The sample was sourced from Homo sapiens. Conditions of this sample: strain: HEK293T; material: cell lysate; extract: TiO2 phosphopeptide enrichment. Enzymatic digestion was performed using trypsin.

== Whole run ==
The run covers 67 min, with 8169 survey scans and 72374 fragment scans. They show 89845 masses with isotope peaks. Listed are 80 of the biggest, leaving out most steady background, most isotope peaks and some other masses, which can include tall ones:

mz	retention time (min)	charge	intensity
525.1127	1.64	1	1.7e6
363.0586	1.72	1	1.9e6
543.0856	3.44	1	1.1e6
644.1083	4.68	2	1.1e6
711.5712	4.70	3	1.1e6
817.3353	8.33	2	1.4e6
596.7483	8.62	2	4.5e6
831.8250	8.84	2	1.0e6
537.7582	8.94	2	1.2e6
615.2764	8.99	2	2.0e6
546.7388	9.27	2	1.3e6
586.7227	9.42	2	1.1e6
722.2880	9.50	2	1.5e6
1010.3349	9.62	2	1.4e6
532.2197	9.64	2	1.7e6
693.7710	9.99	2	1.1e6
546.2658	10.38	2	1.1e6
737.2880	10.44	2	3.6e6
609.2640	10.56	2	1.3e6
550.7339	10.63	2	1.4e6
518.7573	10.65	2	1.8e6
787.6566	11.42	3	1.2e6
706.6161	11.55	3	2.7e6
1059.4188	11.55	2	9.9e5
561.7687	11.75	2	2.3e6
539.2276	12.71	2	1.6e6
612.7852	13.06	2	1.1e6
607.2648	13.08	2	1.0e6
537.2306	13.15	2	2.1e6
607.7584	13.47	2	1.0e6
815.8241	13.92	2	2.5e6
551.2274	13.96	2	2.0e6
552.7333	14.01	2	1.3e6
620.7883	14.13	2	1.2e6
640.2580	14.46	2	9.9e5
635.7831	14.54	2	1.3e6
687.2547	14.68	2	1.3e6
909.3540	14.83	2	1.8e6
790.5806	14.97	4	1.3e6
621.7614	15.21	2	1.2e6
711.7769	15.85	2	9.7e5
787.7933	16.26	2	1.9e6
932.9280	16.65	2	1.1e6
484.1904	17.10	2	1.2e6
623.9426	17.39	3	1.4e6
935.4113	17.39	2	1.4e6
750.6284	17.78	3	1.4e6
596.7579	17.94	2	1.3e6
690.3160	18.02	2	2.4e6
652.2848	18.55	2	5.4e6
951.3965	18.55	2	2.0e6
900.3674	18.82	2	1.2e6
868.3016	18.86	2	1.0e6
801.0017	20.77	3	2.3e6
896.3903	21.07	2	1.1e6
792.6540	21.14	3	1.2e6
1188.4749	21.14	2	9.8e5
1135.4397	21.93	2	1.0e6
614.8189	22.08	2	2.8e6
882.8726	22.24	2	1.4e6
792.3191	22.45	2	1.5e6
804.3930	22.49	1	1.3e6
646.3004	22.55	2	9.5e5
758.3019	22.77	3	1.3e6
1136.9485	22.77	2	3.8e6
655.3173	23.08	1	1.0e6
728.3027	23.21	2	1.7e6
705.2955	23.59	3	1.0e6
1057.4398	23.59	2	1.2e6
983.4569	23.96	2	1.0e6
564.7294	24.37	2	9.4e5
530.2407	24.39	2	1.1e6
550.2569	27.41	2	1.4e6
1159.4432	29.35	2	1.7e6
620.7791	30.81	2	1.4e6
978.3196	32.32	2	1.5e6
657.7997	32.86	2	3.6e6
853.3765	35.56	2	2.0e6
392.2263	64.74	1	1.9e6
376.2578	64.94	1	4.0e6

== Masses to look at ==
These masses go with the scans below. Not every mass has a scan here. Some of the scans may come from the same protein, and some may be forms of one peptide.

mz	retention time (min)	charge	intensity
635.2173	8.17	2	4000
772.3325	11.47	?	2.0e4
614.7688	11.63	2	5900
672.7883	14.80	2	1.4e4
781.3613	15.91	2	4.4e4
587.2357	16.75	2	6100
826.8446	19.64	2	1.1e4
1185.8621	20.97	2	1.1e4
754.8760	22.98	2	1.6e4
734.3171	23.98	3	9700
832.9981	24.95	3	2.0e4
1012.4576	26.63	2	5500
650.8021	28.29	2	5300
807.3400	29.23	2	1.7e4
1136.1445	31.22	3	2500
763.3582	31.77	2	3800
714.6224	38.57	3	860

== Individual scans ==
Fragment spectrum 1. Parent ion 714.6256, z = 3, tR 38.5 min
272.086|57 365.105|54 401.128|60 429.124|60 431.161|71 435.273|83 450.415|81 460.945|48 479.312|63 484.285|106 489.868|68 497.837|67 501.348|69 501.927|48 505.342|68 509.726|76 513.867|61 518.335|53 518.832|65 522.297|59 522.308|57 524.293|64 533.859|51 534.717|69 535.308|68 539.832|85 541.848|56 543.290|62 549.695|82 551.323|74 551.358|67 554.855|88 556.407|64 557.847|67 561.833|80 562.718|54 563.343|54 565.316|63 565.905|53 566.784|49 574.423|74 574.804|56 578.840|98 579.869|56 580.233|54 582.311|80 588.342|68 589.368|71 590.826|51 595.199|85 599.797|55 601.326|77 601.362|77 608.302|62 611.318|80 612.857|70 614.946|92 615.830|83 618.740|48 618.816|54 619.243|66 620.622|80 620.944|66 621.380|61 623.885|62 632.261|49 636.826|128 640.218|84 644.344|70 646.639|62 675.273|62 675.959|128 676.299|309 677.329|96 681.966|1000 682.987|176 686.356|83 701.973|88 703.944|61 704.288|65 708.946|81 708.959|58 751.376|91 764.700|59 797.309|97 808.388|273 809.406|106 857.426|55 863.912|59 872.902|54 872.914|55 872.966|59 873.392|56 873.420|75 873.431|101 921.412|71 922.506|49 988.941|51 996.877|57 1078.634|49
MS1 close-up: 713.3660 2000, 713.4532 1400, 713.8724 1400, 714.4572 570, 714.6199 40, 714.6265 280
Rank 1: S(+79.97)DDEDETHPNIDTASLFR
Reliability: 0.55
Assigned peaks:
* 429.124 = b4-H3PO4
* 435.273 = y3
* 522.308 = y4
* 620.622 = y16 3+
* 681.966 = precursor-H3PO4 3+
* 686.356 = y12 2+
* 708.946 = precursor-NH3 3+
* 808.388 = y14 2+
* 809.406 = y7
* 863.912 = y15-H2O 2+
* 872.914 = y15 2+
* 873.420 = y15 2+ isotope
* 921.412 = y16-H2O 2+
* 922.506 = y8

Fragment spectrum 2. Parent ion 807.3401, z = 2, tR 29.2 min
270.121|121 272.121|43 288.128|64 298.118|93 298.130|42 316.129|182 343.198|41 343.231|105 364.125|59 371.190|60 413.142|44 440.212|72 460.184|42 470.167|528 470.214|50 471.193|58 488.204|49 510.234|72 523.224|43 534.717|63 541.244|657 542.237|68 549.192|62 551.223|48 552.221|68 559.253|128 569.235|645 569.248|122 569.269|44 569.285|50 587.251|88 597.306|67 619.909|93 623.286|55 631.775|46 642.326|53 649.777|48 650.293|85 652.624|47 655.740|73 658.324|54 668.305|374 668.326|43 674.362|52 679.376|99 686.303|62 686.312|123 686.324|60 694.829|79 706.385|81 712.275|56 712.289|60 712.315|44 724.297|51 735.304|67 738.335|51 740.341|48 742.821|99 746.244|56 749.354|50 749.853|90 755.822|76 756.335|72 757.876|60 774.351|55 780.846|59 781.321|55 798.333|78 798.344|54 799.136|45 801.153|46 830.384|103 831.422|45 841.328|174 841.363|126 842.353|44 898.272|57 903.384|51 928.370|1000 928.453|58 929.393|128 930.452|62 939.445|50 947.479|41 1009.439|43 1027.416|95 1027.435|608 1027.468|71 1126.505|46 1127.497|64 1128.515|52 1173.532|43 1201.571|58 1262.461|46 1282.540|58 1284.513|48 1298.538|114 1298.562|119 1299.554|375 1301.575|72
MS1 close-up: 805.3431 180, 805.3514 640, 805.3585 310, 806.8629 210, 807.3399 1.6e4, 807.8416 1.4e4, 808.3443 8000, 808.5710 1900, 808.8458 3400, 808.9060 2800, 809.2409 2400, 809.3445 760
Rank 1: not identified

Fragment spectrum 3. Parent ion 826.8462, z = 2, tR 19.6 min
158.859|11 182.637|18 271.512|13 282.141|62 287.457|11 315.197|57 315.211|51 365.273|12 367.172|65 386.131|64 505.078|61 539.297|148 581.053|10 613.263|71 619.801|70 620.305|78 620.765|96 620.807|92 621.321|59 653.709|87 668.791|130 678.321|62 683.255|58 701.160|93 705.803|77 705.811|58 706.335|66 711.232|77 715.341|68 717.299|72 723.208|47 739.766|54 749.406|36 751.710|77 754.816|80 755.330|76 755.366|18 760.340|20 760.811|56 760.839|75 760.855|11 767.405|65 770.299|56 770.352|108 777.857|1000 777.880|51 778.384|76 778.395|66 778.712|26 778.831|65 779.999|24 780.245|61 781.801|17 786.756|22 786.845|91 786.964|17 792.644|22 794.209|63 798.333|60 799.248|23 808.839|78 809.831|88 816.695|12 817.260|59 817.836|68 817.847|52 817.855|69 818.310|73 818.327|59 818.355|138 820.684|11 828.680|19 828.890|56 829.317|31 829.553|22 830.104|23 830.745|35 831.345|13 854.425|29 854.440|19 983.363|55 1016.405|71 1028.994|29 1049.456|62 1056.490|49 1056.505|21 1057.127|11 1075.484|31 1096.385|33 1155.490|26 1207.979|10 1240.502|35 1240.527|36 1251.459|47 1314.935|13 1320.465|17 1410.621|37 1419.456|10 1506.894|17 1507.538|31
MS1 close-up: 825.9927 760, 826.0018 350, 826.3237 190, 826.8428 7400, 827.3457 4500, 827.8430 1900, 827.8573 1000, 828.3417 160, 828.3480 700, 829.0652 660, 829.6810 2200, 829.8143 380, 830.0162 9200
Rank 1: GSGDIS(+79.97)SDSIDHSPAK
Reliability: 0.98
Assigned peaks:
* 315.197 = y3
* 539.297 = y5
* 619.801 = y12-H3PO4 2+
* 620.305 = y12-H3PO4 2+ isotope
* 620.765 = b13-H3PO4 2+
* 620.807 = y12-H3PO4 2+ 2nd isotope
* 668.791 = y12 2+
* 717.299 = y13-H2O 2+
* 749.406 = y7-H2O
* 754.816 = y14 2+
* 767.405 = y7
* 777.857 = precursor-H3PO4 2+
* 798.333 = y15 2+
* 799.248 = b8
* 817.836 = precursor-H2O 2+
* 818.327 = precursor-NH3 2+
* 854.440 = y8
* 1016.405 = b11-H3PO4
* 1056.490 = y10
* 1096.385 = b11-H2O
* 1240.502 = b13-H3PO4
* 1251.459 = b12
* 1320.465 = b13-H2O

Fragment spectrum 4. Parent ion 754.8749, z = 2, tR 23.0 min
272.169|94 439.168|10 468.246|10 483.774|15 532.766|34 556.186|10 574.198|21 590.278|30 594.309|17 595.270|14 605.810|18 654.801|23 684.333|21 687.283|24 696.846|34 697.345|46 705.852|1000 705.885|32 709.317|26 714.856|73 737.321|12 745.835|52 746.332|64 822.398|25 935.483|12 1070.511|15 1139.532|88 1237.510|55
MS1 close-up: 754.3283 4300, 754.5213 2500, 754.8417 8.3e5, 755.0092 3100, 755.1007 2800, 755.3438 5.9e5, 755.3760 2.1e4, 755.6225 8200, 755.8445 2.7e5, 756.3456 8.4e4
Rank 1: MGLLSPSGIGGVS(+79.97)PR at M+1
Reliability: 0.55
Assigned peaks:
* 272.169 = y2
* 439.168 = y3
* 595.270 = y5
* 822.398 = y8

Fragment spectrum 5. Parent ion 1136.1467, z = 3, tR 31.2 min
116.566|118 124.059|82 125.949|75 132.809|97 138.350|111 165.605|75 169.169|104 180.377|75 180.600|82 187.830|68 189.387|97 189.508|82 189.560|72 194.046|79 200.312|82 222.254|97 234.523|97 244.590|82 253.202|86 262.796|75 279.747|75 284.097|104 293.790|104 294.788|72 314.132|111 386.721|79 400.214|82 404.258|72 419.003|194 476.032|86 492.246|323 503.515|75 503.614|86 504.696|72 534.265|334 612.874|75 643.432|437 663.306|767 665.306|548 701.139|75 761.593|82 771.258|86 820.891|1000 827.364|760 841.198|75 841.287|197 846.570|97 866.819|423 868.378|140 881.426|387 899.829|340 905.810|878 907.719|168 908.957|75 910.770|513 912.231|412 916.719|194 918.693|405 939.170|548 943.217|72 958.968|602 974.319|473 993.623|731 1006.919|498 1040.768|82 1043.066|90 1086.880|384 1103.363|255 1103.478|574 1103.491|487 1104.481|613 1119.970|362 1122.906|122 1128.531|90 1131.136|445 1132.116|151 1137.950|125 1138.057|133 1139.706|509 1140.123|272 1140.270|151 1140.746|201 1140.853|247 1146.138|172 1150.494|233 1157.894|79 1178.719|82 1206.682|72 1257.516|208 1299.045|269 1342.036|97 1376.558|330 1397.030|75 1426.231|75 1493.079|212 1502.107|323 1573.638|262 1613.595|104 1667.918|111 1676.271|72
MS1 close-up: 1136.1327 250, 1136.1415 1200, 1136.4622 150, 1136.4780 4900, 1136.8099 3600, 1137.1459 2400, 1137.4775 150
Rank 1: AAFTTPDHAPLS(+79.97)PQSSVAS(+79.97)SGSEQTEEQGSSR
Reliability: 0.20
Next best: AAFTTPDHAPLS(+79.97)PQSSVASS(+79.97)GSEQTEEQGSSR - 0.10; AAFTTPDHAPLS(+79.97)PQSS(+79.97)VASSGSEQTEEQGSSR - 0.05; AAFTTPDHAPLS(+79.97)PQSSVASSGS(+79.97)EQTEEQGSSR - 0.05
Assigned peaks (best match):
* 492.246 = b5
* 534.265 = y5
* 663.306 = y6
* 1103.478 = precursor-H3PO4 3+
* 1119.970 = b22-H2O 2+
* 1150.494 = y10
* 1257.516 = b24 2+
* 1299.045 = b25-H2O 2+

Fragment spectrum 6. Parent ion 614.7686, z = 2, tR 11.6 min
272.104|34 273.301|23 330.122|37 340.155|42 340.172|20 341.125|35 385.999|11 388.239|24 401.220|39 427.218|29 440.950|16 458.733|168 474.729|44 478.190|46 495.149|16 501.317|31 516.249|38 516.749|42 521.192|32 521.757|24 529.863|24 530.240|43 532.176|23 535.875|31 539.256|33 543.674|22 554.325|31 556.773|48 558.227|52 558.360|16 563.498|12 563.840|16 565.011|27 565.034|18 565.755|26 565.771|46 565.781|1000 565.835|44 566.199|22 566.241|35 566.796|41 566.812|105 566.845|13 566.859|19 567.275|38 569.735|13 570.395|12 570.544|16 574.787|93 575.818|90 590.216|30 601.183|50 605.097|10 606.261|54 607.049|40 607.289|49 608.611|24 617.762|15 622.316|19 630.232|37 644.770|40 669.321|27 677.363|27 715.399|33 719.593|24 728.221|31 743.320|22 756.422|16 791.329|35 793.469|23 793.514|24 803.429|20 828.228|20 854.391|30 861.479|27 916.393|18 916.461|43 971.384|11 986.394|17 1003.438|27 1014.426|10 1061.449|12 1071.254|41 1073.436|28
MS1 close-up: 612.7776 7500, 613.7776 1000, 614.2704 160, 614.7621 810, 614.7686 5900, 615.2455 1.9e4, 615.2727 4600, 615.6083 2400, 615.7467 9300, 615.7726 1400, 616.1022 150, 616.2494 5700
Rank 1: VDDSSGS(+79.97)IGRR
Reliability: 0.45
Next best: VDDS(+79.97)SGSIGRR - 0.35; VDDSS(+79.97)GSIGRR - 0.20
Assigned peaks (best match):
* 388.239 = y3
* 401.220 = y8-H3PO4 2+
* 458.733 = y9-H3PO4 2+
* 501.317 = y4
* 516.249 = y10-H3PO4 2+
* 516.749 = y10-H3PO4 2+ isotope
* 565.781 = precursor-H3PO4 2+
* 606.261 = precursor-NH3 2+
* 630.232 = b7-H3PO4
* 728.221 = b7
* 743.320 = b8-H3PO4
* 916.461 = y9-H3PO4
* 1014.426 = y9

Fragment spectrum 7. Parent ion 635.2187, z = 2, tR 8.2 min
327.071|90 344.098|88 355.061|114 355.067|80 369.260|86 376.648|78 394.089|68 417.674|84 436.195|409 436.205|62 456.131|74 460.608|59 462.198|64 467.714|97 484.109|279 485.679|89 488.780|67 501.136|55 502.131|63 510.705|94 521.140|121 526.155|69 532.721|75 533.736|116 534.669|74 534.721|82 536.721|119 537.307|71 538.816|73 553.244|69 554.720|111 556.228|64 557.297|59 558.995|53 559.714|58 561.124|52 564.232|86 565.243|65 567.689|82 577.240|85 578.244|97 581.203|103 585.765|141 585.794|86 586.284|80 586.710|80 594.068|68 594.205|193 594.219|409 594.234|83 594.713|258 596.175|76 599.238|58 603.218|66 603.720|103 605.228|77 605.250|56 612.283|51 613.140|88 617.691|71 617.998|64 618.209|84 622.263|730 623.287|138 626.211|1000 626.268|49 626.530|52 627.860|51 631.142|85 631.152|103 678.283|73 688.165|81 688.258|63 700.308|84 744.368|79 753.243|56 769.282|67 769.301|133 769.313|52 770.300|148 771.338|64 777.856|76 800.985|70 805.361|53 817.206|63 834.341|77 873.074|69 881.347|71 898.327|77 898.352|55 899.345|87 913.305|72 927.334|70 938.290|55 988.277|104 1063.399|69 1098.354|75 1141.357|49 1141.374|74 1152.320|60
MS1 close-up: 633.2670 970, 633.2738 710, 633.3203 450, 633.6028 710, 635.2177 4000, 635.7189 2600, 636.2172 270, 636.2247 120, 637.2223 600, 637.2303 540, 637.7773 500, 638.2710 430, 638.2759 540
Rank 1: QY(+79.97)EM(+15.99)GEC(+57.02)TR
Reliability: 0.99
Assigned peaks:
* 344.098 = a2
* 355.067 = b2-NH3
* 436.195 = y3
* 484.109 = b3-NH3
* 501.136 = b3
* 565.243 = y4
* 603.218 = precursor-CH4SO 2+
* 605.228 = y5-NH3
* 622.263 = y5
* 626.211 = precursor-H2O 2+
* 631.142 = b4-NH3
* 688.165 = b5-NH3
* 769.301 = y6
* 817.206 = b6-NH3
* 834.341 = y7-CH4SO
* 898.327 = y7
* 1141.374 = y8

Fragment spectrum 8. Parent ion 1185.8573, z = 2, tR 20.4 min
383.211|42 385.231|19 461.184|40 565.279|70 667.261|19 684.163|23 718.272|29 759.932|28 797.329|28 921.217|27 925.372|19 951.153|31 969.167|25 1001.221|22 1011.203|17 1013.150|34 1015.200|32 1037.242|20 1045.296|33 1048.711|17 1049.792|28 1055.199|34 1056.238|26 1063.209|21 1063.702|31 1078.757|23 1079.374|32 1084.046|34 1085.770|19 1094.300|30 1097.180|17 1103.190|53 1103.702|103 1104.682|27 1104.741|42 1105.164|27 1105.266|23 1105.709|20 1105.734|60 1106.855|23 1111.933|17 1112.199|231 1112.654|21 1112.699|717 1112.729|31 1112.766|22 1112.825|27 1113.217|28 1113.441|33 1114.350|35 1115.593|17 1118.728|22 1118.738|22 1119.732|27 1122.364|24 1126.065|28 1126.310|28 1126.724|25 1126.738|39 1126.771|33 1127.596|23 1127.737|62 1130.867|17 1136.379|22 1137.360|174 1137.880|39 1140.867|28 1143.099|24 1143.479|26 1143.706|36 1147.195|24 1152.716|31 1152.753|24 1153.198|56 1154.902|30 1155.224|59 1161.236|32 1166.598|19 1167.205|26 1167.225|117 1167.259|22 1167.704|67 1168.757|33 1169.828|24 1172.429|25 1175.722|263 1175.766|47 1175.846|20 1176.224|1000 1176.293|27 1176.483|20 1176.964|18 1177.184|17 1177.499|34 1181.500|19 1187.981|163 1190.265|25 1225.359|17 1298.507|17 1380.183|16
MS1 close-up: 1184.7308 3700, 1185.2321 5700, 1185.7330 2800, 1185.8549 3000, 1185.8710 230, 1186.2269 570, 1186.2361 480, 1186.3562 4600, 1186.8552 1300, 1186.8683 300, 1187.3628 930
Rank 1: not identified

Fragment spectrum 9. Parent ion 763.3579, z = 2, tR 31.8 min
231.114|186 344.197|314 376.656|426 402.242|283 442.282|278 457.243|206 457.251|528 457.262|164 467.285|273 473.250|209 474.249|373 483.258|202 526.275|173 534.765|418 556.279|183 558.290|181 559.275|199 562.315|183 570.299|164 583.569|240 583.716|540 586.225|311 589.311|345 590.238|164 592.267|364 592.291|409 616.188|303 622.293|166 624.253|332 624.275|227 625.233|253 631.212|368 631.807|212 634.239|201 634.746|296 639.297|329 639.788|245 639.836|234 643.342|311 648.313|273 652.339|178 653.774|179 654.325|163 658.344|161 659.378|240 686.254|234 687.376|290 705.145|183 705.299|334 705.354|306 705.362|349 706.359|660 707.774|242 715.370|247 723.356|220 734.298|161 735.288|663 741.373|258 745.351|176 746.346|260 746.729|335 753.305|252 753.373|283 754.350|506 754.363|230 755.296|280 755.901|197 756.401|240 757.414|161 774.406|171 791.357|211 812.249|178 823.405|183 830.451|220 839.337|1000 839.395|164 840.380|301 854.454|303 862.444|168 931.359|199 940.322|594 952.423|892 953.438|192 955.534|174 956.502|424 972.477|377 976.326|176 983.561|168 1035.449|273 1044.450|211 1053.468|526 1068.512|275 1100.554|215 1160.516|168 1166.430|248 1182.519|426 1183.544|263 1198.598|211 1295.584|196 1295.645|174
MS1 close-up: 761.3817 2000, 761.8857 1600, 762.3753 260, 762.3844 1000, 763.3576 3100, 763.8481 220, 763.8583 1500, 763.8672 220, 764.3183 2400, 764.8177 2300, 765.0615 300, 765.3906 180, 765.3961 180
Rank 1: not identified

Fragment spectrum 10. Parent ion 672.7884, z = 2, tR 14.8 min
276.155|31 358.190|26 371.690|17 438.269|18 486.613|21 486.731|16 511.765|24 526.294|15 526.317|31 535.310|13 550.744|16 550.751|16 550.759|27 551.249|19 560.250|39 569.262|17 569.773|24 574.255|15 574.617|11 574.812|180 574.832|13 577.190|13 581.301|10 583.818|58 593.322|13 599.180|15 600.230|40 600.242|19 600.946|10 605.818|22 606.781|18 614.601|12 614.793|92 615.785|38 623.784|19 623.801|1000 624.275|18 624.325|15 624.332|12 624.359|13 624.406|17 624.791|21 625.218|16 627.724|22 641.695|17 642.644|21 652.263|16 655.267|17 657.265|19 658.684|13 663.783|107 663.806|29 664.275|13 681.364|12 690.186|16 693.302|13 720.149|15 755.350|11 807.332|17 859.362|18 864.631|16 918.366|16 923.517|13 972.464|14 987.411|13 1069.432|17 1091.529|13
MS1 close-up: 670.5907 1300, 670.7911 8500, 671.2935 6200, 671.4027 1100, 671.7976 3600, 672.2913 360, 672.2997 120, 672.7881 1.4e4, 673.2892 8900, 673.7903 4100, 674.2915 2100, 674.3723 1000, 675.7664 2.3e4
Rank 1: RS(+79.97)LTNS(+79.97)HLEK
Reliability: 0.55
Next best: RSLT(+79.97)NS(+79.97)HLEK - 0.40
Assigned peaks (best match):
* 276.155 = y2
* 526.294 = y4
* 550.751 = b9-H3PO4 2+
* 551.249 = b9-H3PO4 2+ isotope
* 623.801 = precursor-H3PO4 2+
* 663.783 = precursor-H2O 2+
* 664.275 = precursor-NH3 2+
* 693.302 = y5
* 807.332 = y6
* 1069.432 = b8

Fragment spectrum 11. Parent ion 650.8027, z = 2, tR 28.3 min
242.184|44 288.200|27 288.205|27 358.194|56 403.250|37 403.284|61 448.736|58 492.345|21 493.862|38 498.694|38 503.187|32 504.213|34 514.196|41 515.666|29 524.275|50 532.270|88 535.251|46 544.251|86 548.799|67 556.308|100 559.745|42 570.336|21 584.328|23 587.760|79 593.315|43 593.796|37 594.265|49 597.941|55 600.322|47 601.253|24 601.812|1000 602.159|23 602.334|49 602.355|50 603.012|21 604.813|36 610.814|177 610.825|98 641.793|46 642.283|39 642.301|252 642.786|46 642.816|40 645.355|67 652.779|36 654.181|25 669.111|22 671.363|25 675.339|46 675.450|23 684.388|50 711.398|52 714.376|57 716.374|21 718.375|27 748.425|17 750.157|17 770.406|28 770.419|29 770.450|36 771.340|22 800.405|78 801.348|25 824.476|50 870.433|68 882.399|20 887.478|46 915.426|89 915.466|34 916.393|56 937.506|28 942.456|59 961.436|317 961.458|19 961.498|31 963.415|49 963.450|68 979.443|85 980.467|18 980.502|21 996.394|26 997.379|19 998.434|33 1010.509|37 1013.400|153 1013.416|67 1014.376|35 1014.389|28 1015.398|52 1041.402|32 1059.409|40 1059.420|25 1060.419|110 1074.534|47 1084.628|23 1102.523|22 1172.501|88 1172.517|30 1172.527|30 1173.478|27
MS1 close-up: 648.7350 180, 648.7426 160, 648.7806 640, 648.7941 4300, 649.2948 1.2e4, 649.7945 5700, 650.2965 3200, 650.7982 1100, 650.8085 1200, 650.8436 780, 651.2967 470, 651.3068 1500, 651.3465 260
Rank 1: KLSC(+57.02)S(+79.97)LEDLR
Reliability: 0.95
Assigned peaks:
* 242.184 = b2
* 288.205 = y2
* 498.694 = b8-NH3 2+
* 532.270 = y4
* 601.812 = precursor-H3PO4 2+
* 641.793 = precursor-H2O 2+
* 642.283 = precursor-NH3 2+
* 642.786 = precursor-NH3 2+ isotope
* 645.355 = y5
* 671.363 = b6-H3PO4
* 714.376 = y6-H3PO4
* 800.405 = b7-H3PO4
* 915.426 = b8-H3PO4
* 961.436 = y8-H3PO4
* 1013.400 = b8
* 1041.402 = y8-H2O
* 1059.420 = y8
* 1074.534 = y9-H3PO4
* 1172.501 = y9

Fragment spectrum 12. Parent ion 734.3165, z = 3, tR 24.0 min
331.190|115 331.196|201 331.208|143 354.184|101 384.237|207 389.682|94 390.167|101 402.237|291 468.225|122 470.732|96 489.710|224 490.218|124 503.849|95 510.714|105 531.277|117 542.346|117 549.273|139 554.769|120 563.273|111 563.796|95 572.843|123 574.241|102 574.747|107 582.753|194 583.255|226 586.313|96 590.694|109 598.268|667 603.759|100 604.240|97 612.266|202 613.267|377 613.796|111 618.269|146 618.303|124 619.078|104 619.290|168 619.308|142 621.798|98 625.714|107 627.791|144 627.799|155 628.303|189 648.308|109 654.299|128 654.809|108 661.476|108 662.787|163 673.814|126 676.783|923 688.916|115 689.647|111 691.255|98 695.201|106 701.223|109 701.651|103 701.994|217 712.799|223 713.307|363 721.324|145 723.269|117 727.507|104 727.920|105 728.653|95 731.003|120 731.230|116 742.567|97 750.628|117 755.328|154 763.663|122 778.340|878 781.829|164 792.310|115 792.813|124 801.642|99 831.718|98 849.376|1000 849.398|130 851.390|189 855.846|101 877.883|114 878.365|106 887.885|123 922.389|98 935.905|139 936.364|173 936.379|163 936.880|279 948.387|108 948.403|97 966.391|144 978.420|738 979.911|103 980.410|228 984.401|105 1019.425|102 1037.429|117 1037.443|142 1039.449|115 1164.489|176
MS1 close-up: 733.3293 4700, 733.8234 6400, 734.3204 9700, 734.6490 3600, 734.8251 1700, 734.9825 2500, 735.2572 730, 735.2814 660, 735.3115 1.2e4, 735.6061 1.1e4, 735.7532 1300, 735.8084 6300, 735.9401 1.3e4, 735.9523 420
Rank 1: AGVRPS(+79.97)SSGSAWEAC(+57.02)SEAPSK
Reliability: 0.35
Next best: AGVRPSS(+79.97)SGSAWEAC(+57.02)SEAPSK - 0.35; AGVRPSSS(+79.97)GSAWEAC(+57.02)SEAPSK - 0.30
Assigned peaks (best match):
* 331.196 = y3
* 384.237 = b4
* 402.237 = y4
* 489.710 = y9 2+
* 510.714 = b11-NH3 2+
* 531.277 = y5
* 563.273 = b12-H3PO4 2+
* 574.241 = y10-NH3 2+
* 574.747 = y10-NH3 2+ isotope
* 582.753 = y10 2+
* 583.255 = y10 2+ isotope
* 603.759 = b12-NH3 2+
* 612.266 = b12 2+
* 618.269 = y11 2+
* 618.303 = y6
* 627.799 = b13-H3PO4 2+
* 628.303 = b13-H3PO4 2+ isotope
* 676.783 = b13 2+
* 701.651 = precursor-H3PO4 3+
* 728.653 = precursor-NH3 3+
* 778.340 = y7
* 792.310 = b15 2+
* 792.813 = b15 2+ isotope
* 849.376 = y8
* 948.387 = b10-H2O
* 966.391 = b10
* 978.420 = y9
* 984.401 = b19 2+
* 1019.425 = b11-H2O
* 1037.443 = b11
* 1164.489 = y10

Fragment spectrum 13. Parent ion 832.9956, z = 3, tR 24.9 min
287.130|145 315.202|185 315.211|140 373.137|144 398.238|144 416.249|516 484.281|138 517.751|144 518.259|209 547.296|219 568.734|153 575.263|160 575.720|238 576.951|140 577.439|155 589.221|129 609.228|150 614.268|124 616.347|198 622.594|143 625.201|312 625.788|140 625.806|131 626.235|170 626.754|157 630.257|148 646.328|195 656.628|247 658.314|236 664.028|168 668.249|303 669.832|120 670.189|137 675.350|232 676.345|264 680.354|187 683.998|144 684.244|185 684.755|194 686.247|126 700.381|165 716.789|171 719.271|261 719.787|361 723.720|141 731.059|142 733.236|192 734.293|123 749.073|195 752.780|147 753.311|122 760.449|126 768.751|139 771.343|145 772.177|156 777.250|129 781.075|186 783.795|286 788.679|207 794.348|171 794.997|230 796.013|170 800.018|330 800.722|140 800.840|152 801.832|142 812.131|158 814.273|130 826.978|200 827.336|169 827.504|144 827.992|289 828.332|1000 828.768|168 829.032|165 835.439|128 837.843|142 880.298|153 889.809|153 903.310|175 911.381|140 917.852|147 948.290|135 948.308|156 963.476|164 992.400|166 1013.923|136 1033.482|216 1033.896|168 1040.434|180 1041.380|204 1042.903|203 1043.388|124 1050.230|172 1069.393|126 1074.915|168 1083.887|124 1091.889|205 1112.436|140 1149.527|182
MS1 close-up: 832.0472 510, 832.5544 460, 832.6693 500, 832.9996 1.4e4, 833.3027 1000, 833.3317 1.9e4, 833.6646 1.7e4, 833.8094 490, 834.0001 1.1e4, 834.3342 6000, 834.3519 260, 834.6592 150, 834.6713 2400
Rank 1: RAS(+79.97)WAS(+79.97)ENGETDAEGTQMTPAK
Reliability: 0.75
Next best: RASWAS(+79.97)ENGET(+79.97)DAEGTQMTPAK - 0.05
Assigned peaks (best match):
* 315.202 = y3
* 373.137 = int. DAEG
* 398.238 = y4-H2O
* 416.249 = y4
* 547.296 = y5
* 575.720 = b10-H3PO4 2+
* 626.235 = b11-H3PO4 2+
* 658.314 = y6-NH3
* 675.350 = y6
* 719.271 = b13-H3PO4 2+
* 783.795 = b14-H3PO4 2+
* 826.978 = precursor-H2O 3+
* 827.336 = precursor-NH3 3+
* 903.310 = b16-NH3 2+
* 948.308 = b7
* 992.400 = b18-H3PO4 2+
* 1033.482 = y10
* 1041.380 = b18 2+
* 1042.903 = b19-H3PO4 2+
* 1091.889 = b19 2+

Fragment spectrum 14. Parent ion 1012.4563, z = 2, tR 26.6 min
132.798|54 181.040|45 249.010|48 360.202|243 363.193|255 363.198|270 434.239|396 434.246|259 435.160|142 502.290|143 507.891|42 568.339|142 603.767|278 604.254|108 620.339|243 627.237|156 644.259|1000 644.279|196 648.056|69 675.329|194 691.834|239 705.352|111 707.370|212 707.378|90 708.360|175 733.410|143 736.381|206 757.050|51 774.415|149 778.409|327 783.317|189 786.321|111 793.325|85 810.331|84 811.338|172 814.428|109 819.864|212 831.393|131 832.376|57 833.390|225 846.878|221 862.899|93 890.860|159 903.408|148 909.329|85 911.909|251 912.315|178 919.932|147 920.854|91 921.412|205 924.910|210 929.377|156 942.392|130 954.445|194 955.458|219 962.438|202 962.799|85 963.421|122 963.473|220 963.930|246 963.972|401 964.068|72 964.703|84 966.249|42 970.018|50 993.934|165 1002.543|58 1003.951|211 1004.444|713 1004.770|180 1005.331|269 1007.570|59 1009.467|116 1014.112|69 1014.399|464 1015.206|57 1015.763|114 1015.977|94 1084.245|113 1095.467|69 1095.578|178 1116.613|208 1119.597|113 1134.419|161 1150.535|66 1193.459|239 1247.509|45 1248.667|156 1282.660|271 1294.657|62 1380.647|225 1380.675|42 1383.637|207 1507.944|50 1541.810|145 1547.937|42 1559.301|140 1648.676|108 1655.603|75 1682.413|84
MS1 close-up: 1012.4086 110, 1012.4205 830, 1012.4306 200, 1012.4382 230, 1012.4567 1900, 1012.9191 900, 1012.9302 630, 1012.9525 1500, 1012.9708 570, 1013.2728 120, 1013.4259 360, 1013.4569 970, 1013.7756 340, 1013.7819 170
Rank 1: ANNSQEPS(+79.97)PQLASSVASTR
Reliability: 0.99
Assigned peaks:
* 363.198 = y3
* 434.239 = y4
* 620.339 = y6
* 627.237 = b6-NH3
* 644.259 = b6
* 707.370 = y7
* 778.409 = y8
* 810.331 = b8-H3PO4
* 862.899 = y16 2+
* 919.932 = y17 2+
* 963.473 = precursor-H3PO4 2+
* 963.972 = precursor-H3PO4 2+ isotope
* 1003.951 = precursor-NH3 2+
* 1116.613 = y11
* 1282.660 = y13-H3PO4
* 1380.647 = y13

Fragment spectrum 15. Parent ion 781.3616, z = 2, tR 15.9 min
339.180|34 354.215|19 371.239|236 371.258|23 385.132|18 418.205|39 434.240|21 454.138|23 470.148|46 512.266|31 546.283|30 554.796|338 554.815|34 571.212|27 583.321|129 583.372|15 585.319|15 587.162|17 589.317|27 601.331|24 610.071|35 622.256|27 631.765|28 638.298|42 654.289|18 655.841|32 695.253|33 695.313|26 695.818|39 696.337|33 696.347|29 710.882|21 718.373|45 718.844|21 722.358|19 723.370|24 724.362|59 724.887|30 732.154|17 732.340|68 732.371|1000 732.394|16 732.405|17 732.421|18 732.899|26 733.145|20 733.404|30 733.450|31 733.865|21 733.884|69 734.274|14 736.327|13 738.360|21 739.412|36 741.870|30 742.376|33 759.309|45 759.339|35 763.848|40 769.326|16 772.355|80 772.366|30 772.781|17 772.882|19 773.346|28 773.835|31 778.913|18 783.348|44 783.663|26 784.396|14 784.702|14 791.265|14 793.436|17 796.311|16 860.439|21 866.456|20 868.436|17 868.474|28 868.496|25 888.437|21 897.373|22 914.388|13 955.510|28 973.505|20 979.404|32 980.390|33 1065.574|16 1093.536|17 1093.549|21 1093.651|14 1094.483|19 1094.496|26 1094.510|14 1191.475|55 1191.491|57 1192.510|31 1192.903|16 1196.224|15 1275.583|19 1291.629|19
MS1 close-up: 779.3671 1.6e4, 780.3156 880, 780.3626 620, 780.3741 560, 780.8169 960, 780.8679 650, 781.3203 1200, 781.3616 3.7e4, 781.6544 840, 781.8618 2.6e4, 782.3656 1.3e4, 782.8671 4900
Rank 1: TANS(+79.97)PGSGARPDPVR
Reliability: 0.99
Assigned peaks:
* 354.215 = y3-NH3
* 371.239 = y3
* 434.240 = y8 2+
* 454.138 = b4
* 546.283 = y11-NH3 2+
* 554.796 = y11 2+
* 583.321 = y5
* 589.317 = y12-H3PO4 2+
* 638.298 = y12 2+
* 654.289 = b8-H3PO4
* 695.253 = b7
* 695.313 = y13 2+
* 695.818 = y13 2+ isotope
* 732.371 = precursor-H3PO4 2+
* 739.412 = y6
* 772.355 = precursor-H2O 2+
* 793.436 = y7-NH3
* 979.404 = b10
* 1191.475 = b12
* 1275.583 = y12
* 1291.629 = y13-H3PO4

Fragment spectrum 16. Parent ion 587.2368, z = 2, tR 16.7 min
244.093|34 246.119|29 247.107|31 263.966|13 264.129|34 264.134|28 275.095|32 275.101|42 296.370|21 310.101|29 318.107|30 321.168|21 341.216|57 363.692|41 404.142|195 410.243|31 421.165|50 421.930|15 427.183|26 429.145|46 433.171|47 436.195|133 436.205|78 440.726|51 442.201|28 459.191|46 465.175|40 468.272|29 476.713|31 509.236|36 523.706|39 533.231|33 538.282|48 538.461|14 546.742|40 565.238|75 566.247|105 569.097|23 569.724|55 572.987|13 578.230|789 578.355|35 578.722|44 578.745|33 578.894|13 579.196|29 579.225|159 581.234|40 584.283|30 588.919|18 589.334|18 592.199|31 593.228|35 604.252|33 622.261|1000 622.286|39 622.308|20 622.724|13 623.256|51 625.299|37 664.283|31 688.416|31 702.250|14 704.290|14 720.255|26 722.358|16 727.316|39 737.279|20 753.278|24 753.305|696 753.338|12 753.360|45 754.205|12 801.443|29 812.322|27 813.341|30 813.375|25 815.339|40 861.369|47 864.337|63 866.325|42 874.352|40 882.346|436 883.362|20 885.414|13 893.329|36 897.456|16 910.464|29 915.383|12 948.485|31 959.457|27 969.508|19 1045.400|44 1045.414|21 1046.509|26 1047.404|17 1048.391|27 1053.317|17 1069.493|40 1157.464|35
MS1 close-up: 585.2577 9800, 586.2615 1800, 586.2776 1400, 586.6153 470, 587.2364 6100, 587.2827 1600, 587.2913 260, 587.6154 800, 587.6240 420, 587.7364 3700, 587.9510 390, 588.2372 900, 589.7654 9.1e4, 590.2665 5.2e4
Against scan 7, the neutral mass is about 95.96 Da lighter. Recurring here: that scan's y3, y4 and y5. Shifted by that mass: scan 7's y8 to 1045.414.
Rank 1: QYEMGEC(+57.02)TR
Reliability: 0.99
Assigned peaks:
* 264.134 = a2
* 275.101 = b2-NH3
* 404.142 = b3-NH3
* 421.165 = b3
* 433.171 = y7-NH3 2+
* 436.195 = y3
* 565.238 = y4
* 578.230 = precursor-H2O 2+
* 578.722 = precursor-NH3 2+
* 592.199 = b5-NH3
* 604.252 = y5-H2O
* 622.261 = y5
* 720.255 = b6-H2O
* 753.305 = y6
* 864.337 = y7-H2O
* 882.346 = y7
* 1045.414 = y8

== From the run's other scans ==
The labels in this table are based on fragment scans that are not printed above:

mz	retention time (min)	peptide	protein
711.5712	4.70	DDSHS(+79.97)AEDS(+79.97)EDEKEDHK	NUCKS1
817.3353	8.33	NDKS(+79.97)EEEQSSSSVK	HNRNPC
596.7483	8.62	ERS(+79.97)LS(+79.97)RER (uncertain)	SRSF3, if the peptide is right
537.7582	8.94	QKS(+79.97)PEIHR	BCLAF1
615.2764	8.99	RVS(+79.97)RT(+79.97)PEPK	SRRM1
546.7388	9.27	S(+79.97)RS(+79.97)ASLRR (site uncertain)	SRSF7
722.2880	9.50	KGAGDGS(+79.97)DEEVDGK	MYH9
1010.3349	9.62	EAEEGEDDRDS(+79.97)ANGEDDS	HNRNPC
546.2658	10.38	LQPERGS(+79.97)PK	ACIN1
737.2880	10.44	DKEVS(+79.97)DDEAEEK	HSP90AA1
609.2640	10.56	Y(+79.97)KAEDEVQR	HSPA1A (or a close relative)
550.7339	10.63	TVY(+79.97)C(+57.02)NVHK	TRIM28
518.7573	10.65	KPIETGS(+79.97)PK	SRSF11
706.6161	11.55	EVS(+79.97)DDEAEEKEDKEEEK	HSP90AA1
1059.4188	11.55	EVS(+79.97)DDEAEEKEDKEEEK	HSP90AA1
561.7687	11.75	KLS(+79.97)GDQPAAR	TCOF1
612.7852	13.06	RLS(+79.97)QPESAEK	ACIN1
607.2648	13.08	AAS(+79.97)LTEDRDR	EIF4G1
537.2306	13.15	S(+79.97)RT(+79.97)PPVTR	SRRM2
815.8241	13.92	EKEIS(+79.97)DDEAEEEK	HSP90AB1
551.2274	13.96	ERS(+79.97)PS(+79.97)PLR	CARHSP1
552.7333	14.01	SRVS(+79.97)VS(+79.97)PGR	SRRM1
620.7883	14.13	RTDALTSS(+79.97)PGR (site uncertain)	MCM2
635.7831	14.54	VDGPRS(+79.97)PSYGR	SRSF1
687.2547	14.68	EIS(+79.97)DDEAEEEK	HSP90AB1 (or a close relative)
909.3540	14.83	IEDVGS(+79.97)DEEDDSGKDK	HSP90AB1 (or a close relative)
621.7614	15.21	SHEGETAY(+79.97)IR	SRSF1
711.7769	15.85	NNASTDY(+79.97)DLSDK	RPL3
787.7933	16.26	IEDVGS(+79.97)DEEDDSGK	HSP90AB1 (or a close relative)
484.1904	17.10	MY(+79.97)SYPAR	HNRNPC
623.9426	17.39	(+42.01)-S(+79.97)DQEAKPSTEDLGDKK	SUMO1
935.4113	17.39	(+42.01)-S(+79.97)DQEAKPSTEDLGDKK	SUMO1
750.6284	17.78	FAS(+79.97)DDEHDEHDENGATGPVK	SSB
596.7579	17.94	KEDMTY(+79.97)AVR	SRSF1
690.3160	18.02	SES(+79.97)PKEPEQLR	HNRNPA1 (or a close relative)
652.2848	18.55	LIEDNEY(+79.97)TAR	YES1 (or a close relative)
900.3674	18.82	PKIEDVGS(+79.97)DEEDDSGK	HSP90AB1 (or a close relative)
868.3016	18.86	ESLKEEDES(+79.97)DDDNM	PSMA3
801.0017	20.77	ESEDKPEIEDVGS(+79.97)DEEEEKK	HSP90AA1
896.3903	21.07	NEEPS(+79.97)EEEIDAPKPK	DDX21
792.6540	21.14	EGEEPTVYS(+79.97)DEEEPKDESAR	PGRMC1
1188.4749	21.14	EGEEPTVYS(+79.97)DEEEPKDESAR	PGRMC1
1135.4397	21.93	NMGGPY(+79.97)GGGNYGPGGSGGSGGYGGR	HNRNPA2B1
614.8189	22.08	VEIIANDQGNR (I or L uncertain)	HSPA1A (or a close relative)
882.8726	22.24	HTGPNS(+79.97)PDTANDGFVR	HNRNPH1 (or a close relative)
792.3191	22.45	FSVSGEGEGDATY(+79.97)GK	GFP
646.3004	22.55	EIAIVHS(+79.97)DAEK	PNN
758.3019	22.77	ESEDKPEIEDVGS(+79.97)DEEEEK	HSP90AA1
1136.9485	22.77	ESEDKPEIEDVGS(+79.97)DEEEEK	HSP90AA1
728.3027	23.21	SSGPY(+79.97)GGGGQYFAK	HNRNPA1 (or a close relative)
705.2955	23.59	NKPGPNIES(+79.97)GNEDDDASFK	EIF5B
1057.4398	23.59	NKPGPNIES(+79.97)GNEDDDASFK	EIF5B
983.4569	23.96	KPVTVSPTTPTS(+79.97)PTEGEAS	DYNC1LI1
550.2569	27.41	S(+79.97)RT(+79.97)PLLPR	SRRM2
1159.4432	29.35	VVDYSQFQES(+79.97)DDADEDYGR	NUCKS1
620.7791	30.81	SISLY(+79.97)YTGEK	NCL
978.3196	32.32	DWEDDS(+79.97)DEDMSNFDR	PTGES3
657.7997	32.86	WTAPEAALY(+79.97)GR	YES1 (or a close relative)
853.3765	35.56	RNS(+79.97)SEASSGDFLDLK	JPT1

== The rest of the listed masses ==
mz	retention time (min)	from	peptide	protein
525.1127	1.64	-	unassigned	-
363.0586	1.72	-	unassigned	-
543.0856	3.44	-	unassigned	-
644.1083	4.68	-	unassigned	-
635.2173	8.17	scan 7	QY(+79.97)EM(+15.99)GEC(+57.02)TR	U2AF1 (or a close relative)
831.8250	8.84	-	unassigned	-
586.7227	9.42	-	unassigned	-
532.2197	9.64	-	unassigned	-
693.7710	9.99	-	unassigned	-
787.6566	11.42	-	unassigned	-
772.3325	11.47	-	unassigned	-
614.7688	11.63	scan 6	VDDSSGS(+79.97)IGRR (site uncertain)	GARS1
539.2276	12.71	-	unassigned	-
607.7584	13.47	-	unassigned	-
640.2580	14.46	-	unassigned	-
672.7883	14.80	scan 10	RS(+79.97)LTNS(+79.97)HLEK (site uncertain)	SLC38A1
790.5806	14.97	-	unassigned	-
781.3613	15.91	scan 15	TANS(+79.97)PGSGARPDPVR	DDX10
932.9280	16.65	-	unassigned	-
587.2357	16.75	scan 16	QYEMGEC(+57.02)TR	U2AF1 (or a close relative)
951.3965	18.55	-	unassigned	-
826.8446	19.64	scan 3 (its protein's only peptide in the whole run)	GSGDIS(+79.97)SDSIDHSPAK	SUV39H2 (rests on one peptide)
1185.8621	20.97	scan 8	unassigned	-
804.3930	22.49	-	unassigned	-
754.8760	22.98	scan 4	MGLLSPSGIGGVS(+79.97)PR at M+1 (uncertain)	SAMD4B, if the peptide is right
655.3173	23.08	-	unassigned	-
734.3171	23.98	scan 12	AGVRPS(+79.97)SSGSAWEAC(+57.02)SEAPSK (site uncertain)	GTF3C1
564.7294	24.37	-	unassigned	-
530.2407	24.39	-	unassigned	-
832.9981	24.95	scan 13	RAS(+79.97)WAS(+79.97)ENGETDAEGTQMTPAK (site uncertain)	GTF3C1
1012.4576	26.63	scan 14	ANNSQEPS(+79.97)PQLASSVASTR	PDLIM5
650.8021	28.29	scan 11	KLSC(+57.02)S(+79.97)LEDLR	PPFIBP2
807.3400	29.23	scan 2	unassigned	-
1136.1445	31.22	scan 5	AAFTTPDHAPLS(+79.97)PQSSVAS(+79.97)SGSEQTEEQGSSR (only a guess)	SAMD4B, if the peptide is right
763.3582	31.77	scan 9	unassigned	-
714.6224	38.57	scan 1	S(+79.97)DDEDETHPNIDTASLFR (uncertain)	CDC37, if the peptide is right
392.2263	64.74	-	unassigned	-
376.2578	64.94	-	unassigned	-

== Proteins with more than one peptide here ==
- Scans 12 and 13: 2 peptides of General transcription factor 3C polypeptide 1 (GTF3C1, Q12789). These scans cover residues 839-859 and 1863-1884 of its 2109 residues.